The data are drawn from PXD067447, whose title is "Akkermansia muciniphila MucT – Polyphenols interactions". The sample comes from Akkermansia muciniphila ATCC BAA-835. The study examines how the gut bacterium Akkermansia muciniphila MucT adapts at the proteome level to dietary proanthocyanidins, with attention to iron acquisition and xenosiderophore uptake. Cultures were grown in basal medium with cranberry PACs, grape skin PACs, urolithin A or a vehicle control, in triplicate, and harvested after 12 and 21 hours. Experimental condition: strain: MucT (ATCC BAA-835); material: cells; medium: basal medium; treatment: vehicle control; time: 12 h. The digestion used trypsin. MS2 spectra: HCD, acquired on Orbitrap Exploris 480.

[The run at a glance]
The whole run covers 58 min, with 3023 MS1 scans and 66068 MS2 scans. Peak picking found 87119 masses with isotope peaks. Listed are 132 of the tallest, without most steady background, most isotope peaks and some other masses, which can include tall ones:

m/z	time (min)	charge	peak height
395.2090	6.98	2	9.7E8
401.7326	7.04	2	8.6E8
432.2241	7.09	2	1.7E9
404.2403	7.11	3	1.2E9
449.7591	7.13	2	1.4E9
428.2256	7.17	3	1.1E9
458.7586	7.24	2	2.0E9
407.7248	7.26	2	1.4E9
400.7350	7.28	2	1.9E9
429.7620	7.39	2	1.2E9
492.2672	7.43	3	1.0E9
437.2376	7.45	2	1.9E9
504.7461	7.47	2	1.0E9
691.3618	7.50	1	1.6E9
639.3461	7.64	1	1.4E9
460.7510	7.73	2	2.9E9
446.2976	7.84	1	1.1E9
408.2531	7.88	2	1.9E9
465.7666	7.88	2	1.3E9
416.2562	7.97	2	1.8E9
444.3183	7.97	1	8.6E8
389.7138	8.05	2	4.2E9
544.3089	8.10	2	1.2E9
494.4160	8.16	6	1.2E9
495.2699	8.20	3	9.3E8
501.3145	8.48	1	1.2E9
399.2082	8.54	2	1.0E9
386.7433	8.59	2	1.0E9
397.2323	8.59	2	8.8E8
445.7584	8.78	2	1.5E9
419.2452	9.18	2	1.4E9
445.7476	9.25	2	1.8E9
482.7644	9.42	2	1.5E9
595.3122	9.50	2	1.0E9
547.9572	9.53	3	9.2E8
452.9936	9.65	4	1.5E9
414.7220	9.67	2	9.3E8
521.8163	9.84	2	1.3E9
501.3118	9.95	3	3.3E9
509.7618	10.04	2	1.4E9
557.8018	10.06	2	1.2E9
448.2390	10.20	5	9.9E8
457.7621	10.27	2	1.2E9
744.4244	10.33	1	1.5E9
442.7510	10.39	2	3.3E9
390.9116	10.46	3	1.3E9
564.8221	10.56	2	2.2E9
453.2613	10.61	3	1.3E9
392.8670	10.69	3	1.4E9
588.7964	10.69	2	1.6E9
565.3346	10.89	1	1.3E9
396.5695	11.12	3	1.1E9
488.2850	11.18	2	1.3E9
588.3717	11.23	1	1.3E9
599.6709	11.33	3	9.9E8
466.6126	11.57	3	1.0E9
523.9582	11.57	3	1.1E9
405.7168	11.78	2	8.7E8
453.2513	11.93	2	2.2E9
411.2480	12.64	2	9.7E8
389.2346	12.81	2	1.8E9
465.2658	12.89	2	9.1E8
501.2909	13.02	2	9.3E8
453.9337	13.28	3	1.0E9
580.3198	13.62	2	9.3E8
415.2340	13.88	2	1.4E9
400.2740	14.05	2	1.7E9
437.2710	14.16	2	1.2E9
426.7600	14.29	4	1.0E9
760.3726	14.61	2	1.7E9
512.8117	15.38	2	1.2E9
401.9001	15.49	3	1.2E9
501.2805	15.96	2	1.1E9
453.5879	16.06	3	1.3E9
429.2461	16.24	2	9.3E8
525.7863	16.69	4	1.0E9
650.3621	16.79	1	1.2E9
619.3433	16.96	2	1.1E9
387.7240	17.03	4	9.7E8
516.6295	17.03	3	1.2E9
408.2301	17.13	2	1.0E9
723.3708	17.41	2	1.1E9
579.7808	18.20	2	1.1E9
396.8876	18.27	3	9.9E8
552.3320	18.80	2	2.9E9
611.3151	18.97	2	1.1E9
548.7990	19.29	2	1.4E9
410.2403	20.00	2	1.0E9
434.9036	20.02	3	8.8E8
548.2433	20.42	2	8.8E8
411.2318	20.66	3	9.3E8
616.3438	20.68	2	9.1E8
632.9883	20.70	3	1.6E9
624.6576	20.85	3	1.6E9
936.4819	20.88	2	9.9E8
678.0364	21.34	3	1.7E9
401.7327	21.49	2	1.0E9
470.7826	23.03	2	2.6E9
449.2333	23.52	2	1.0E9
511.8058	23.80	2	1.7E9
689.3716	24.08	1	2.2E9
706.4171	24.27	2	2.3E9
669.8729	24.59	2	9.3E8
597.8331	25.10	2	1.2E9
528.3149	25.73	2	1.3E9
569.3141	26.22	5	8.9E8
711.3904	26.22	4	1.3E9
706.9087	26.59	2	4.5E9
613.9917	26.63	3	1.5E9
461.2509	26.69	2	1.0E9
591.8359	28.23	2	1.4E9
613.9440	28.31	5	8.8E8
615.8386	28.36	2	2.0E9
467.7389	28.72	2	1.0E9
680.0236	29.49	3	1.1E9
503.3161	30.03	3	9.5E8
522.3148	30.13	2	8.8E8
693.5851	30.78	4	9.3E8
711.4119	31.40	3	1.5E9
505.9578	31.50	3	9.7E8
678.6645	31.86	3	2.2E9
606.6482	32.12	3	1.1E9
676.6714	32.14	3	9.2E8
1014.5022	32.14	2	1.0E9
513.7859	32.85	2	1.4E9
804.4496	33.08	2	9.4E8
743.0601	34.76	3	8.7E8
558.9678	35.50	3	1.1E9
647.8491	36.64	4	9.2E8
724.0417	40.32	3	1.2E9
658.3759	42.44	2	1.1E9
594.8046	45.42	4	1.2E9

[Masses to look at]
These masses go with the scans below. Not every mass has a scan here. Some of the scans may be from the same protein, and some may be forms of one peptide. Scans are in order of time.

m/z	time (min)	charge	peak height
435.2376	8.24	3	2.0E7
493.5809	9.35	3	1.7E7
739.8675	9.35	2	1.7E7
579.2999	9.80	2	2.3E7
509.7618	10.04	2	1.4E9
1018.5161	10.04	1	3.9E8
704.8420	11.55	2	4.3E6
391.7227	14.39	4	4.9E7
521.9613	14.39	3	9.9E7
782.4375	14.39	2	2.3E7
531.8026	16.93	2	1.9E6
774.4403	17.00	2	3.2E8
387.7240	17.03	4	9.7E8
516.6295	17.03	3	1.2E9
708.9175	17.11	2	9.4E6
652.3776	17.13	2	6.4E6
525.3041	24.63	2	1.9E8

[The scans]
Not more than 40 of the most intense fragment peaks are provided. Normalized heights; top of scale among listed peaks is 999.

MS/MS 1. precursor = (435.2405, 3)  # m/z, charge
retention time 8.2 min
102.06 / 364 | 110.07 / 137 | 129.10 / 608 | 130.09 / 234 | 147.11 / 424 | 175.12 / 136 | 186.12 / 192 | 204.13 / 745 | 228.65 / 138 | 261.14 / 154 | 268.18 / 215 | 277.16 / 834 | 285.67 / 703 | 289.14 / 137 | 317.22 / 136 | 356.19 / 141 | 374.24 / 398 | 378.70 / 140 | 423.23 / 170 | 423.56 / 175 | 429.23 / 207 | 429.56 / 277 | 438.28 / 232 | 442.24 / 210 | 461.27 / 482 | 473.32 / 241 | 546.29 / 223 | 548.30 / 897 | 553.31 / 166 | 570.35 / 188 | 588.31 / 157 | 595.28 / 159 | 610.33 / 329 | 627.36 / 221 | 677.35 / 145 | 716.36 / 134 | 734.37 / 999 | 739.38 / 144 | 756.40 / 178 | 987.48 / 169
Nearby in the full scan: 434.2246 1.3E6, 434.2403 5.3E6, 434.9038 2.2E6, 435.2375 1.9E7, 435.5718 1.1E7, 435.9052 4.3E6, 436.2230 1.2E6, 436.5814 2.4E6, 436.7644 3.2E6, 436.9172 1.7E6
Ion assignments: y1 at 147.11 | y2 at 204.13 | y3 at 317.22 | y4 at 374.24 | y5 at 461.27 | y6 at 548.30 | y7 at 677.35 | y8 at 734.37 | y12++ at 588.31 | b5++ at 285.67 | b6 at 627.36 | b7 at 756.40 | b7++ at 378.70 | b10 at 987.48 | y1-H2O at 129.10 | y1-NH3 at 130.09 | y2-H2O at 186.12 | y8-H2O at 716.36 | b2-NH3 at 268.18 | b4-NH3 at 438.28 | b5-NH3 at 553.31 | b5-NH3++ at 277.16 | b6-NH3 at 610.33 | b7-NH3 at 739.38 | p-H2O+++ at 429.23 | p-NH3+++ at 429.56 | internal RLGN(+0.98) at 442.24 | imm E at 102.06
Likeliest peptide: KRLGN(+0.98)GESSGLGK
ID confidence: 0.50
Not ruled out: KR(+0.98)LGNGESSGLGK (prob. 0.15)
Protein: Large ribosomal subunit protein uL15 (rplO, B2UQM8), if the peptide is right

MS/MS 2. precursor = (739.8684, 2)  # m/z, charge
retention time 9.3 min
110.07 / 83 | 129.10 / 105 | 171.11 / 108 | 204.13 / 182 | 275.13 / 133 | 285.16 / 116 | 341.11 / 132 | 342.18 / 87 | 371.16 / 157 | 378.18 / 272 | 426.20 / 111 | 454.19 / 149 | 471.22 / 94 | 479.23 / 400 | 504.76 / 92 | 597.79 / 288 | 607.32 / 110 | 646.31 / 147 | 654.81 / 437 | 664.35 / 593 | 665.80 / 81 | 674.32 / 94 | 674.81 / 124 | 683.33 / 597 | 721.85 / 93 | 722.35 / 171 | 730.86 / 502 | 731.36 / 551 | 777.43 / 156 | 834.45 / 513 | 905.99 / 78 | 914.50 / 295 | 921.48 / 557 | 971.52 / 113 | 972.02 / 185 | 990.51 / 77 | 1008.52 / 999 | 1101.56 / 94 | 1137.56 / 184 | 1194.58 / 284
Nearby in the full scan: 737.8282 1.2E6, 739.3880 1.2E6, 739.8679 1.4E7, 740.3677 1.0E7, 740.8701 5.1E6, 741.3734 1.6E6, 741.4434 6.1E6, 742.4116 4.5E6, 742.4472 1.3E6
Ion assignments: y2 at 204.13 | y3 at 378.18 | y4 at 479.23 | y5 at 607.32 | y6 at 664.35 | y7 at 777.43 | y8 at 834.45 | y9 at 921.48 | y10 at 1008.52 | y10++ at 504.76 | y11 at 1137.56 | y12 at 1194.58 | y12++ at 597.79 | y13++ at 654.81 | y14++ at 683.33 | b2 at 171.11 | b3 at 285.16 | b4 at 342.18 | b5 at 471.22 | b12 at 1101.56 | y1-H2O at 129.10 | y10-H2O at 990.51 | y14-H2O++ at 674.32 | y14-NH3++ at 674.81 | b5-NH3 at 454.19 | p-H2O++ at 730.86 | p-NH3++ at 731.36
Likeliest peptide: LGNGESSGLGKTC(+71.04)GK
ID confidence: 0.90
Protein: Large ribosomal subunit protein uL15 (rplO, B2UQM8)

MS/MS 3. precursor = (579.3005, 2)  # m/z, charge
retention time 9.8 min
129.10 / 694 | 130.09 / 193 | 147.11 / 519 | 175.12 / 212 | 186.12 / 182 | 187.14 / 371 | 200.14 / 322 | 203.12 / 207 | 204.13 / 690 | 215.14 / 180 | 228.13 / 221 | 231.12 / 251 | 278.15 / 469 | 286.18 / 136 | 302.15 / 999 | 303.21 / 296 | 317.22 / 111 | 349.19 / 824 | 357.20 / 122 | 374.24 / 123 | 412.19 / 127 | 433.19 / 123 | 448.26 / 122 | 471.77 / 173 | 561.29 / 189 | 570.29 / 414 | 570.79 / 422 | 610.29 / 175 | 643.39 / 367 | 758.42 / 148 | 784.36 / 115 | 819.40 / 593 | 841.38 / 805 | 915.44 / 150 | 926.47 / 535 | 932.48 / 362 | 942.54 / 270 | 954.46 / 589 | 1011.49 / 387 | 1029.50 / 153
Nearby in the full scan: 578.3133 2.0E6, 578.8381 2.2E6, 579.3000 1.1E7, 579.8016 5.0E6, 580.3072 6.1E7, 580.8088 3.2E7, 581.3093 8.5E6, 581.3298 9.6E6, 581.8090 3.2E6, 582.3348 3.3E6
Ion assignments: y1 at 147.11 | y2 at 204.13 | y3 at 317.22 | y4 at 374.24 | b6 at 610.29 | b8 at 784.36 | b9 at 841.38 | b10 at 954.46 | b11 at 1011.49 | y1-H2O at 129.10 | y1-NH3 at 130.09 | y2-H2O at 186.12 | b9-H2O++ at 412.19 | a10 at 926.47 | p-H2O++ at 570.29 | p-NH3++ at 570.79 | internal GLG at 228.13
Likeliest peptide: RLGN(-17.03)GESSGLGK
ID confidence: 0.35
Protein: Large ribosomal subunit protein uL15 (rplO, B2UQM8), if the peptide is right

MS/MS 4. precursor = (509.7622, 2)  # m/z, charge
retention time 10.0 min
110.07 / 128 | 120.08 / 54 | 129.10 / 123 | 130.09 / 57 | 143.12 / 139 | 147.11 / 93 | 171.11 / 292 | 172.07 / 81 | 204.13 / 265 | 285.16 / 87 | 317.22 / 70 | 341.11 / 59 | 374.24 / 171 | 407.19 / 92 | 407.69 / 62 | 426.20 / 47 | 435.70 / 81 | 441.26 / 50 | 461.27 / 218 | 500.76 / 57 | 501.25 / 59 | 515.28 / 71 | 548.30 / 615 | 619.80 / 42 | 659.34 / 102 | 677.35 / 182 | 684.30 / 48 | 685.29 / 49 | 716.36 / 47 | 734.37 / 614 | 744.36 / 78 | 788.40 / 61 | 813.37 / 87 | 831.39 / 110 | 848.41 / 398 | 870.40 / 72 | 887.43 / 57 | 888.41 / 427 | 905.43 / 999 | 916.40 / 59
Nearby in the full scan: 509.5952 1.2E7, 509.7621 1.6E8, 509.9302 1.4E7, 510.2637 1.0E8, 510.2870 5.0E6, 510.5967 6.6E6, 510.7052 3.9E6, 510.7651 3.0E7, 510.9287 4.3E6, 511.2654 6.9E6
Against scan 2, this peptide measures about 460.21 Da lighter. Recurring here: scan 2's b2, b3 and y2. Shifted by that mass: scan 2's y5 to 147.11 (y1 here), y7 to 317.22 (y3 here), y8 to 374.24 (y4 here), y9 to 461.27 (y5 here), y10 to 548.30 (y6 here).
Ion assignments: y1 at 147.11 | y2 at 204.13 | y3 at 317.22 | y4 at 374.24 | y5 at 461.27 | y6 at 548.30 | y7 at 677.35 | y8 at 734.37 | y9 at 848.41 | y10 at 905.43 | b2 at 171.11 | b3 at 285.16 | y1-H2O at 129.10 | y1-NH3 at 130.09 | y7-H2O at 659.34 | y8-H2O at 716.36 | y9-NH3 at 831.39 | y10-NH3 at 888.41 | b8-H2O at 684.30 | b8-NH3 at 685.29 | a2 at 143.12 | p-H2O++ at 500.76 | p-NH3++ at 501.25 | internal GN at 172.07
Likeliest peptide: LGNGESSGLGK
ID confidence: 0.99
Protein: Large ribosomal subunit protein uL15 (rplO, B2UQM8)

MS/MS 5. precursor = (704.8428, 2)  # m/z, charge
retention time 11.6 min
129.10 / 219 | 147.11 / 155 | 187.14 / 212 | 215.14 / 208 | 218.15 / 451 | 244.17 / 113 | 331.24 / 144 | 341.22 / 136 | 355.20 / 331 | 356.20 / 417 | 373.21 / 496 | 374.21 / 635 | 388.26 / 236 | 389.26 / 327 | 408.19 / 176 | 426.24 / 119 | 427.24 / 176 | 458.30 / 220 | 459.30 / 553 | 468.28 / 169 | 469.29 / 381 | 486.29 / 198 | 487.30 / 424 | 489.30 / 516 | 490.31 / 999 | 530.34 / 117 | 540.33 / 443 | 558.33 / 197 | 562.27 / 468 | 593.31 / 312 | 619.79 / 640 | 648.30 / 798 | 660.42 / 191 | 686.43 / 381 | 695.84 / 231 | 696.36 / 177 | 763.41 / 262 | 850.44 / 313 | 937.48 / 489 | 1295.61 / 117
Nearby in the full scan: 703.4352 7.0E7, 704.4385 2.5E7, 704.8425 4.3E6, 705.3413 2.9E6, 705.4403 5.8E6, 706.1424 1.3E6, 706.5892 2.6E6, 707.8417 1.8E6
Ion assignments: y1 at 147.11 | y4 at 408.19 | y6 at 593.31 | y8 at 763.41 | y9 at 850.44 | y10 at 937.48 | y12++ at 562.27 | y13++ at 619.79 | y14++ at 648.30 | y1-H2O at 129.10 | y8-H2O++ at 373.21
Likeliest peptide: LGN(+0.98)GESSGLGKTCGK
ID confidence: 0.99
Protein: Large ribosomal subunit protein uL15 (rplO, B2UQM8)

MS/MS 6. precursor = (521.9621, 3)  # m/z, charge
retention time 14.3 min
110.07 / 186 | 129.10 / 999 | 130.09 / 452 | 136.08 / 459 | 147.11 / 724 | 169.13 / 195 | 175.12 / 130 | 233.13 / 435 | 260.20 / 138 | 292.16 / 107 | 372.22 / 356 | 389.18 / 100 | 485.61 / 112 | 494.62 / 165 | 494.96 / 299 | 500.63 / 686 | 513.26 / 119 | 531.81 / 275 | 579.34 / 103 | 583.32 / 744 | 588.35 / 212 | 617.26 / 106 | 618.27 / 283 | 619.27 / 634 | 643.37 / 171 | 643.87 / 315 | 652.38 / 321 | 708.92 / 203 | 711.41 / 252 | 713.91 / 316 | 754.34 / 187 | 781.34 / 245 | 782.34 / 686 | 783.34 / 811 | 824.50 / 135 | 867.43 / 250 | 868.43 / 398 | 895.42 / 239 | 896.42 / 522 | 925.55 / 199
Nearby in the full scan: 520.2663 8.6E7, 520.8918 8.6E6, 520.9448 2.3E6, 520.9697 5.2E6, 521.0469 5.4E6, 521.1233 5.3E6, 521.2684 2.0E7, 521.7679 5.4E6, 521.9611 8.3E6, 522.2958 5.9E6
Ion assignments: y1 at 147.11 | y4 at 372.22 | y6 at 583.32 | y6++ at 292.16 | y7 at 711.41 | y8 at 824.50 | y9 at 925.55 | y10++ at 531.81 | y11++ at 588.35 | y12++ at 652.38 | y13++ at 708.92 | b3 at 389.18 | y1-H2O at 129.10 | y1-NH3 at 130.09 | y11-H2O++ at 579.34 | y12-H2O++ at 643.37 | y12-NH3++ at 643.87 | a2 at 233.13 | p-CH4SO+++ at 500.63 | imm H at 110.07
Likeliest peptide: M(+15.99)LQLHTIKPNPGAK
ID confidence: 0.99
Protein: Large ribosomal subunit protein uL15 (rplO, B2UQM8)

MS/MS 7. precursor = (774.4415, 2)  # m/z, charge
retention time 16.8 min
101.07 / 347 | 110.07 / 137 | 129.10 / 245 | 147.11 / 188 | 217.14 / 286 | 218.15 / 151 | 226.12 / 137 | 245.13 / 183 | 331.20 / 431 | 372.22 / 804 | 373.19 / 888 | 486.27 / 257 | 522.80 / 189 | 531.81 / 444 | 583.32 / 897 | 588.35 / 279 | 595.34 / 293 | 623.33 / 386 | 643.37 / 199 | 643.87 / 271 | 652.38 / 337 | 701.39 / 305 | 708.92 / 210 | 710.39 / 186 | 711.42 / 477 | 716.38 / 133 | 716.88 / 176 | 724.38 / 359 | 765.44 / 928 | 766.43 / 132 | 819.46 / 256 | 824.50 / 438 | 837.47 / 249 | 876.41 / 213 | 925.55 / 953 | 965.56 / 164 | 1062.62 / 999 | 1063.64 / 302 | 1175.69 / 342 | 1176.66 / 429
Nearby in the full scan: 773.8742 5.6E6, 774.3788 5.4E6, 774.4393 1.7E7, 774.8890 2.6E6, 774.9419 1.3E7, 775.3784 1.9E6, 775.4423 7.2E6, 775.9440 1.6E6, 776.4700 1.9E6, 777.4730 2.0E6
Against scan 6, this peptide measures about 16.00 Da lighter. The peaks in common include scan 6's y4, y6, y7, y8, y9, y11++, y12++ and y13++. Moved by the same mass: that scan's b3 to 373.19.
Ion assignments: y1 at 147.11 | y2 at 218.15 | y4 at 372.22 | y6 at 583.32 | y7 at 711.42 | y8 at 824.50 | y9 at 925.55 | y11 at 1175.69 | y11++ at 588.35 | y12++ at 652.38 | y13++ at 708.92 | b2 at 245.13 | b3 at 373.19 | b4 at 486.27 | b5 at 623.33 | b6 at 724.38 | b7 at 837.47 | b8 at 965.56 | b9 at 1062.62 | b9++ at 531.81 | b10 at 1176.66 | b13++ at 701.39 | y1-H2O at 129.10 | y12-H2O++ at 643.37 | y12-NH3++ at 643.87 | b7-H2O at 819.46 | b9-H2O++ at 522.80 | a2 at 217.14 | a5 at 595.34 | p-H2O++ at 765.44 | internal PGA at 226.12 | imm Q at 101.07 | imm H at 110.07
Likeliest peptide: MLQLHTIKPNPGAK
ID confidence: 0.99
Protein: Large ribosomal subunit protein uL15 (rplO, B2UQM8)

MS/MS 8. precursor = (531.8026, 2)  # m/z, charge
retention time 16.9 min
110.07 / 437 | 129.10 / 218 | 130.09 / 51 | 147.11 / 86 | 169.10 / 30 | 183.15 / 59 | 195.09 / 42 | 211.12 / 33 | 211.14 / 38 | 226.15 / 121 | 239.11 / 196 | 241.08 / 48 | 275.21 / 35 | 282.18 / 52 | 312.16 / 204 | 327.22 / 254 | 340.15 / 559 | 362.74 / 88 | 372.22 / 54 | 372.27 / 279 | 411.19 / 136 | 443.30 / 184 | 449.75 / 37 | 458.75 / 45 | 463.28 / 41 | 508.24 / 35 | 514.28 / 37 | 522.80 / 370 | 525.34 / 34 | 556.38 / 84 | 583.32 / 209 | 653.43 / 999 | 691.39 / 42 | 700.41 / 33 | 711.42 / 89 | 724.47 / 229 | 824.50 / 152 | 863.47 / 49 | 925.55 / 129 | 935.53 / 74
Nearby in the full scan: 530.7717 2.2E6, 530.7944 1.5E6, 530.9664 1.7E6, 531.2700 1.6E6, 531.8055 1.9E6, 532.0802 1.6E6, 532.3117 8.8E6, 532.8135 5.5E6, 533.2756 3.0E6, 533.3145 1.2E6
Against scan 7, this peptide measures about 485.28 Da lighter. Recurring here: that scan's y1, y6, y7, y8 and y9. Shifted by that mass, divided by the ion's charge: scan 7's b10 to 691.39 (b6 here), b13++ to 458.75 (b9++ here).
Ion assignments: y1 at 147.11 | y6 at 583.32 | y7 at 711.42 | y8 at 824.50 | y9 at 925.55 | y9++ at 463.28 | b2 at 239.11 | b6 at 691.39 | b9++ at 458.75 | y1-H2O at 129.10 | y1-NH3 at 130.09 | b9-H2O++ at 449.75 | a2 at 211.12 | p-H2O++ at 522.80 | imm H at 110.07
Likeliest peptide: HTIKPNPGAK
ID confidence: 0.90
Protein: Large ribosomal subunit protein uL15 (rplO, B2UQM8)

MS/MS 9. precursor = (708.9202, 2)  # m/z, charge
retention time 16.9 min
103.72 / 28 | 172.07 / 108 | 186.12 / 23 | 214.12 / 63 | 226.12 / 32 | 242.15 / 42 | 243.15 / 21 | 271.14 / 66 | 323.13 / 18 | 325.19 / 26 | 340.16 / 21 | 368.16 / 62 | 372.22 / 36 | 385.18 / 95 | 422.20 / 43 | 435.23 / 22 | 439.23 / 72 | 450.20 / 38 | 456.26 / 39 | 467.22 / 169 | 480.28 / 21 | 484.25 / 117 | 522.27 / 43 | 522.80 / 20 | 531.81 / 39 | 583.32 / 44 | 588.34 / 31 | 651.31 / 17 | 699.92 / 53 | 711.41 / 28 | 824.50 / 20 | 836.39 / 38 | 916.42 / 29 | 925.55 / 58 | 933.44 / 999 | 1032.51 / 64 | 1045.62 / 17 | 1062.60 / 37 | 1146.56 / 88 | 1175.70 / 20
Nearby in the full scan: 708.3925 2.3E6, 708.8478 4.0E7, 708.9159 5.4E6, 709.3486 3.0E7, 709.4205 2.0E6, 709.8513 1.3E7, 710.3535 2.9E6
Compared with scan 7, this peptide measures about 131.04 Da lighter. The peaks in common include scan 7's y4, y6, y7, y8, y9, y11 and y11++. Shifted by that mass: scan 7's b3 to 242.15 (b2 here), b10 to 1045.62 (b9 here).
Ion assignments: y4 at 372.22 | y6 at 583.32 | y7 at 711.41 | y8 at 824.50 | y9 at 925.55 | y10 at 1062.60 | y10++ at 531.81 | y11 at 1175.70 | y11++ at 588.34 | b2 at 242.15 | b9 at 1045.62 | y10-H2O++ at 522.80 | p-H2O++ at 699.92
Likeliest peptide: LQLHTIKPNPGAK
ID confidence: 0.99
Protein: Large ribosomal subunit protein uL15 (rplO, B2UQM8)
Probable second peptide in the scan: GNVNVPGQESPYR, charge 2, m/z 708.85; its peaks: b2 at 172.07 | b3 at 271.14 | b4 at 385.18 | y3 at 435.23 | b5 at 484.25 | y4 at 522.27 | y7 at 836.39 | y8 at 933.44 | y9 at 1032.51 | y10 at 1146.56

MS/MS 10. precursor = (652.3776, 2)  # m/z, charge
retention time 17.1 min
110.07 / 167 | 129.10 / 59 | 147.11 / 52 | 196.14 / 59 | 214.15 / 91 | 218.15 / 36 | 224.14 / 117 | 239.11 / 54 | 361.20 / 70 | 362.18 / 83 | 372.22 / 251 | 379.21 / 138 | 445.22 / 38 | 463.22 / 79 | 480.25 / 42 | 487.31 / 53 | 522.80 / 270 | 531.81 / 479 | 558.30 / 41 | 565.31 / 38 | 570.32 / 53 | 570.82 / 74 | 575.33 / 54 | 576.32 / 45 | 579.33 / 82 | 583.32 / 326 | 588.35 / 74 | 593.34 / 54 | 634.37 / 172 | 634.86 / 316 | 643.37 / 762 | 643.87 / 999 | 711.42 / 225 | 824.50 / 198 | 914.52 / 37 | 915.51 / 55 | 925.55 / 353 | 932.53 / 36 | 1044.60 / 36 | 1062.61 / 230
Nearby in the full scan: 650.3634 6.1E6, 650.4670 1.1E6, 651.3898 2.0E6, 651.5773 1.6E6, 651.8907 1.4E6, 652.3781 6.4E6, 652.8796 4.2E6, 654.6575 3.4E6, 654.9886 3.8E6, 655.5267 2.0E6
Compared with scan 9, the neutral mass is about 113.09 Da lighter. Recurring here: scan 9's y4, y6, y7, y8, y9, y10, y10++ and y11++. Shifted by that mass: that scan's b9 to 932.53 (b8 here).
Ion assignments: y1 at 147.11 | y2 at 218.15 | y4 at 372.22 | y6 at 583.32 | y7 at 711.42 | y8 at 824.50 | y9 at 925.55 | y10 at 1062.61 | y10++ at 531.81 | y11++ at 588.35 | b3 at 379.21 | b4 at 480.25 | b5 at 593.34 | b8 at 932.53 | b11++ at 579.33 | y1-H2O at 129.10 | y10-H2O at 1044.60 | y10-H2O++ at 522.80 | b2-H2O at 224.14 | b3-H2O at 361.20 | b3-NH3 at 362.18 | b5-H2O at 575.33 | b5-NH3 at 576.32 | b8-H2O at 914.52 | b8-NH3 at 915.51 | b11-H2O++ at 570.32 | b11-NH3++ at 570.82 | a2 at 214.15 | p-H2O++ at 643.37 | p-NH3++ at 643.87 | internal HT at 239.11 | imm H at 110.07
Likeliest peptide: QLHTIKPNPGAK
ID confidence: 0.99
Protein: Large ribosomal subunit protein uL15 (rplO, B2UQM8)

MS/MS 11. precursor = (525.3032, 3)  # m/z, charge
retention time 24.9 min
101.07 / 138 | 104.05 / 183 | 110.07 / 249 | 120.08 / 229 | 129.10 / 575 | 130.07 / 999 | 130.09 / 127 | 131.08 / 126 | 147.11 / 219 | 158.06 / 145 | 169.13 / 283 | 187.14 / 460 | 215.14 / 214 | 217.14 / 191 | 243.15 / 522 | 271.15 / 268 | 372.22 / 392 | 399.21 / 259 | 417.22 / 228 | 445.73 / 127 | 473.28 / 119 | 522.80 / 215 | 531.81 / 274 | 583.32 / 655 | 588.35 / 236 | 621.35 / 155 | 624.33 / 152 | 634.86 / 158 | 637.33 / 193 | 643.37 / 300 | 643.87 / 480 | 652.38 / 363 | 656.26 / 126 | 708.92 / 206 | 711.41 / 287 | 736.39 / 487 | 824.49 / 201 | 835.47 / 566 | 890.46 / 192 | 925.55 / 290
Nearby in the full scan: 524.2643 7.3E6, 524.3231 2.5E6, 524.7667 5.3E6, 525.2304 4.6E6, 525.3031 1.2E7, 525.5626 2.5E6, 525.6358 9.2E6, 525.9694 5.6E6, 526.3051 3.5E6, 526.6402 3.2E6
Against scan 7, the neutral mass is about 26.02 Da heavier. Recurring here: that scan's y4, y6, y7, y8, y9, y11++, y12++ and y13++. Shifted by that mass: scan 7's b2 to 271.15, b3 to 399.21.
Ion assignments: y1 at 147.11 | y4 at 372.22 | y6 at 583.32 | y7 at 711.41 | y8 at 824.49 | y9 at 925.55 | y10++ at 531.81 | y11++ at 588.35 | y12++ at 652.38 | y13++ at 708.92 | b1 at 158.06 | b2 at 271.15 | b3 at 399.21 | y1-H2O at 129.10 | y1-NH3 at 130.09 | y10-H2O++ at 522.80 | y12-H2O++ at 643.37 | y12-NH3++ at 643.87 | a1 at 130.07 | a2 at 243.15 | internal TI-CO at 187.14 | internal TI at 215.14 | imm Q at 101.07 | imm M at 104.05 | imm H at 110.07
Likeliest peptide: (+26.02)-MLQLHTIKPNPGAK
ID confidence: 0.90
Protein: Large ribosomal subunit protein uL15 (rplO, B2UQM8)

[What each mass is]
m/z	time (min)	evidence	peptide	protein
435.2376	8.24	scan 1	KRLGN(+0.98)GESSGLGK (uncertain)	rplO, if the peptide is right
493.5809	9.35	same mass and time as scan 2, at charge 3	LGNGESSGLGKTC(+71.04)GK	rplO
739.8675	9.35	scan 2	LGNGESSGLGKTC(+71.04)GK	rplO
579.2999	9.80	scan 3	RLGN(-17.03)GESSGLGK (only a guess)	rplO, if the peptide is right
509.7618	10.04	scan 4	LGNGESSGLGK	rplO
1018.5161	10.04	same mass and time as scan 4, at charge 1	LGNGESSGLGK	rplO
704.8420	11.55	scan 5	LGN(+0.98)GESSGLGKTCGK	rplO
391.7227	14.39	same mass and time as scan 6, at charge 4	M(+15.99)LQLHTIKPNPGAK	rplO
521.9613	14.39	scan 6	M(+15.99)LQLHTIKPNPGAK	rplO
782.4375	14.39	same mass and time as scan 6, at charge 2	M(+15.99)LQLHTIKPNPGAK	rplO
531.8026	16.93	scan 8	HTIKPNPGAK	rplO
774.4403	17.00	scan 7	MLQLHTIKPNPGAK	rplO
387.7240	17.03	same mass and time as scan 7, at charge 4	MLQLHTIKPNPGAK	rplO
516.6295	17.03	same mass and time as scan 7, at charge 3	MLQLHTIKPNPGAK	rplO
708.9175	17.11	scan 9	LQLHTIKPNPGAK	rplO
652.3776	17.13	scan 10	QLHTIKPNPGAK	rplO
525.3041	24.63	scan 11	(+26.02)-MLQLHTIKPNPGAK	rplO

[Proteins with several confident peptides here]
- Scans 2, 4, 5, 6, 7, 8, 9, 10 and 11: 6 peptides of Large ribosomal subunit protein uL15 (rplO, B2UQM8). These scans cover residues 1-14 and 20-34 of its 152 residues. Scans 1 and 3 may belong here too.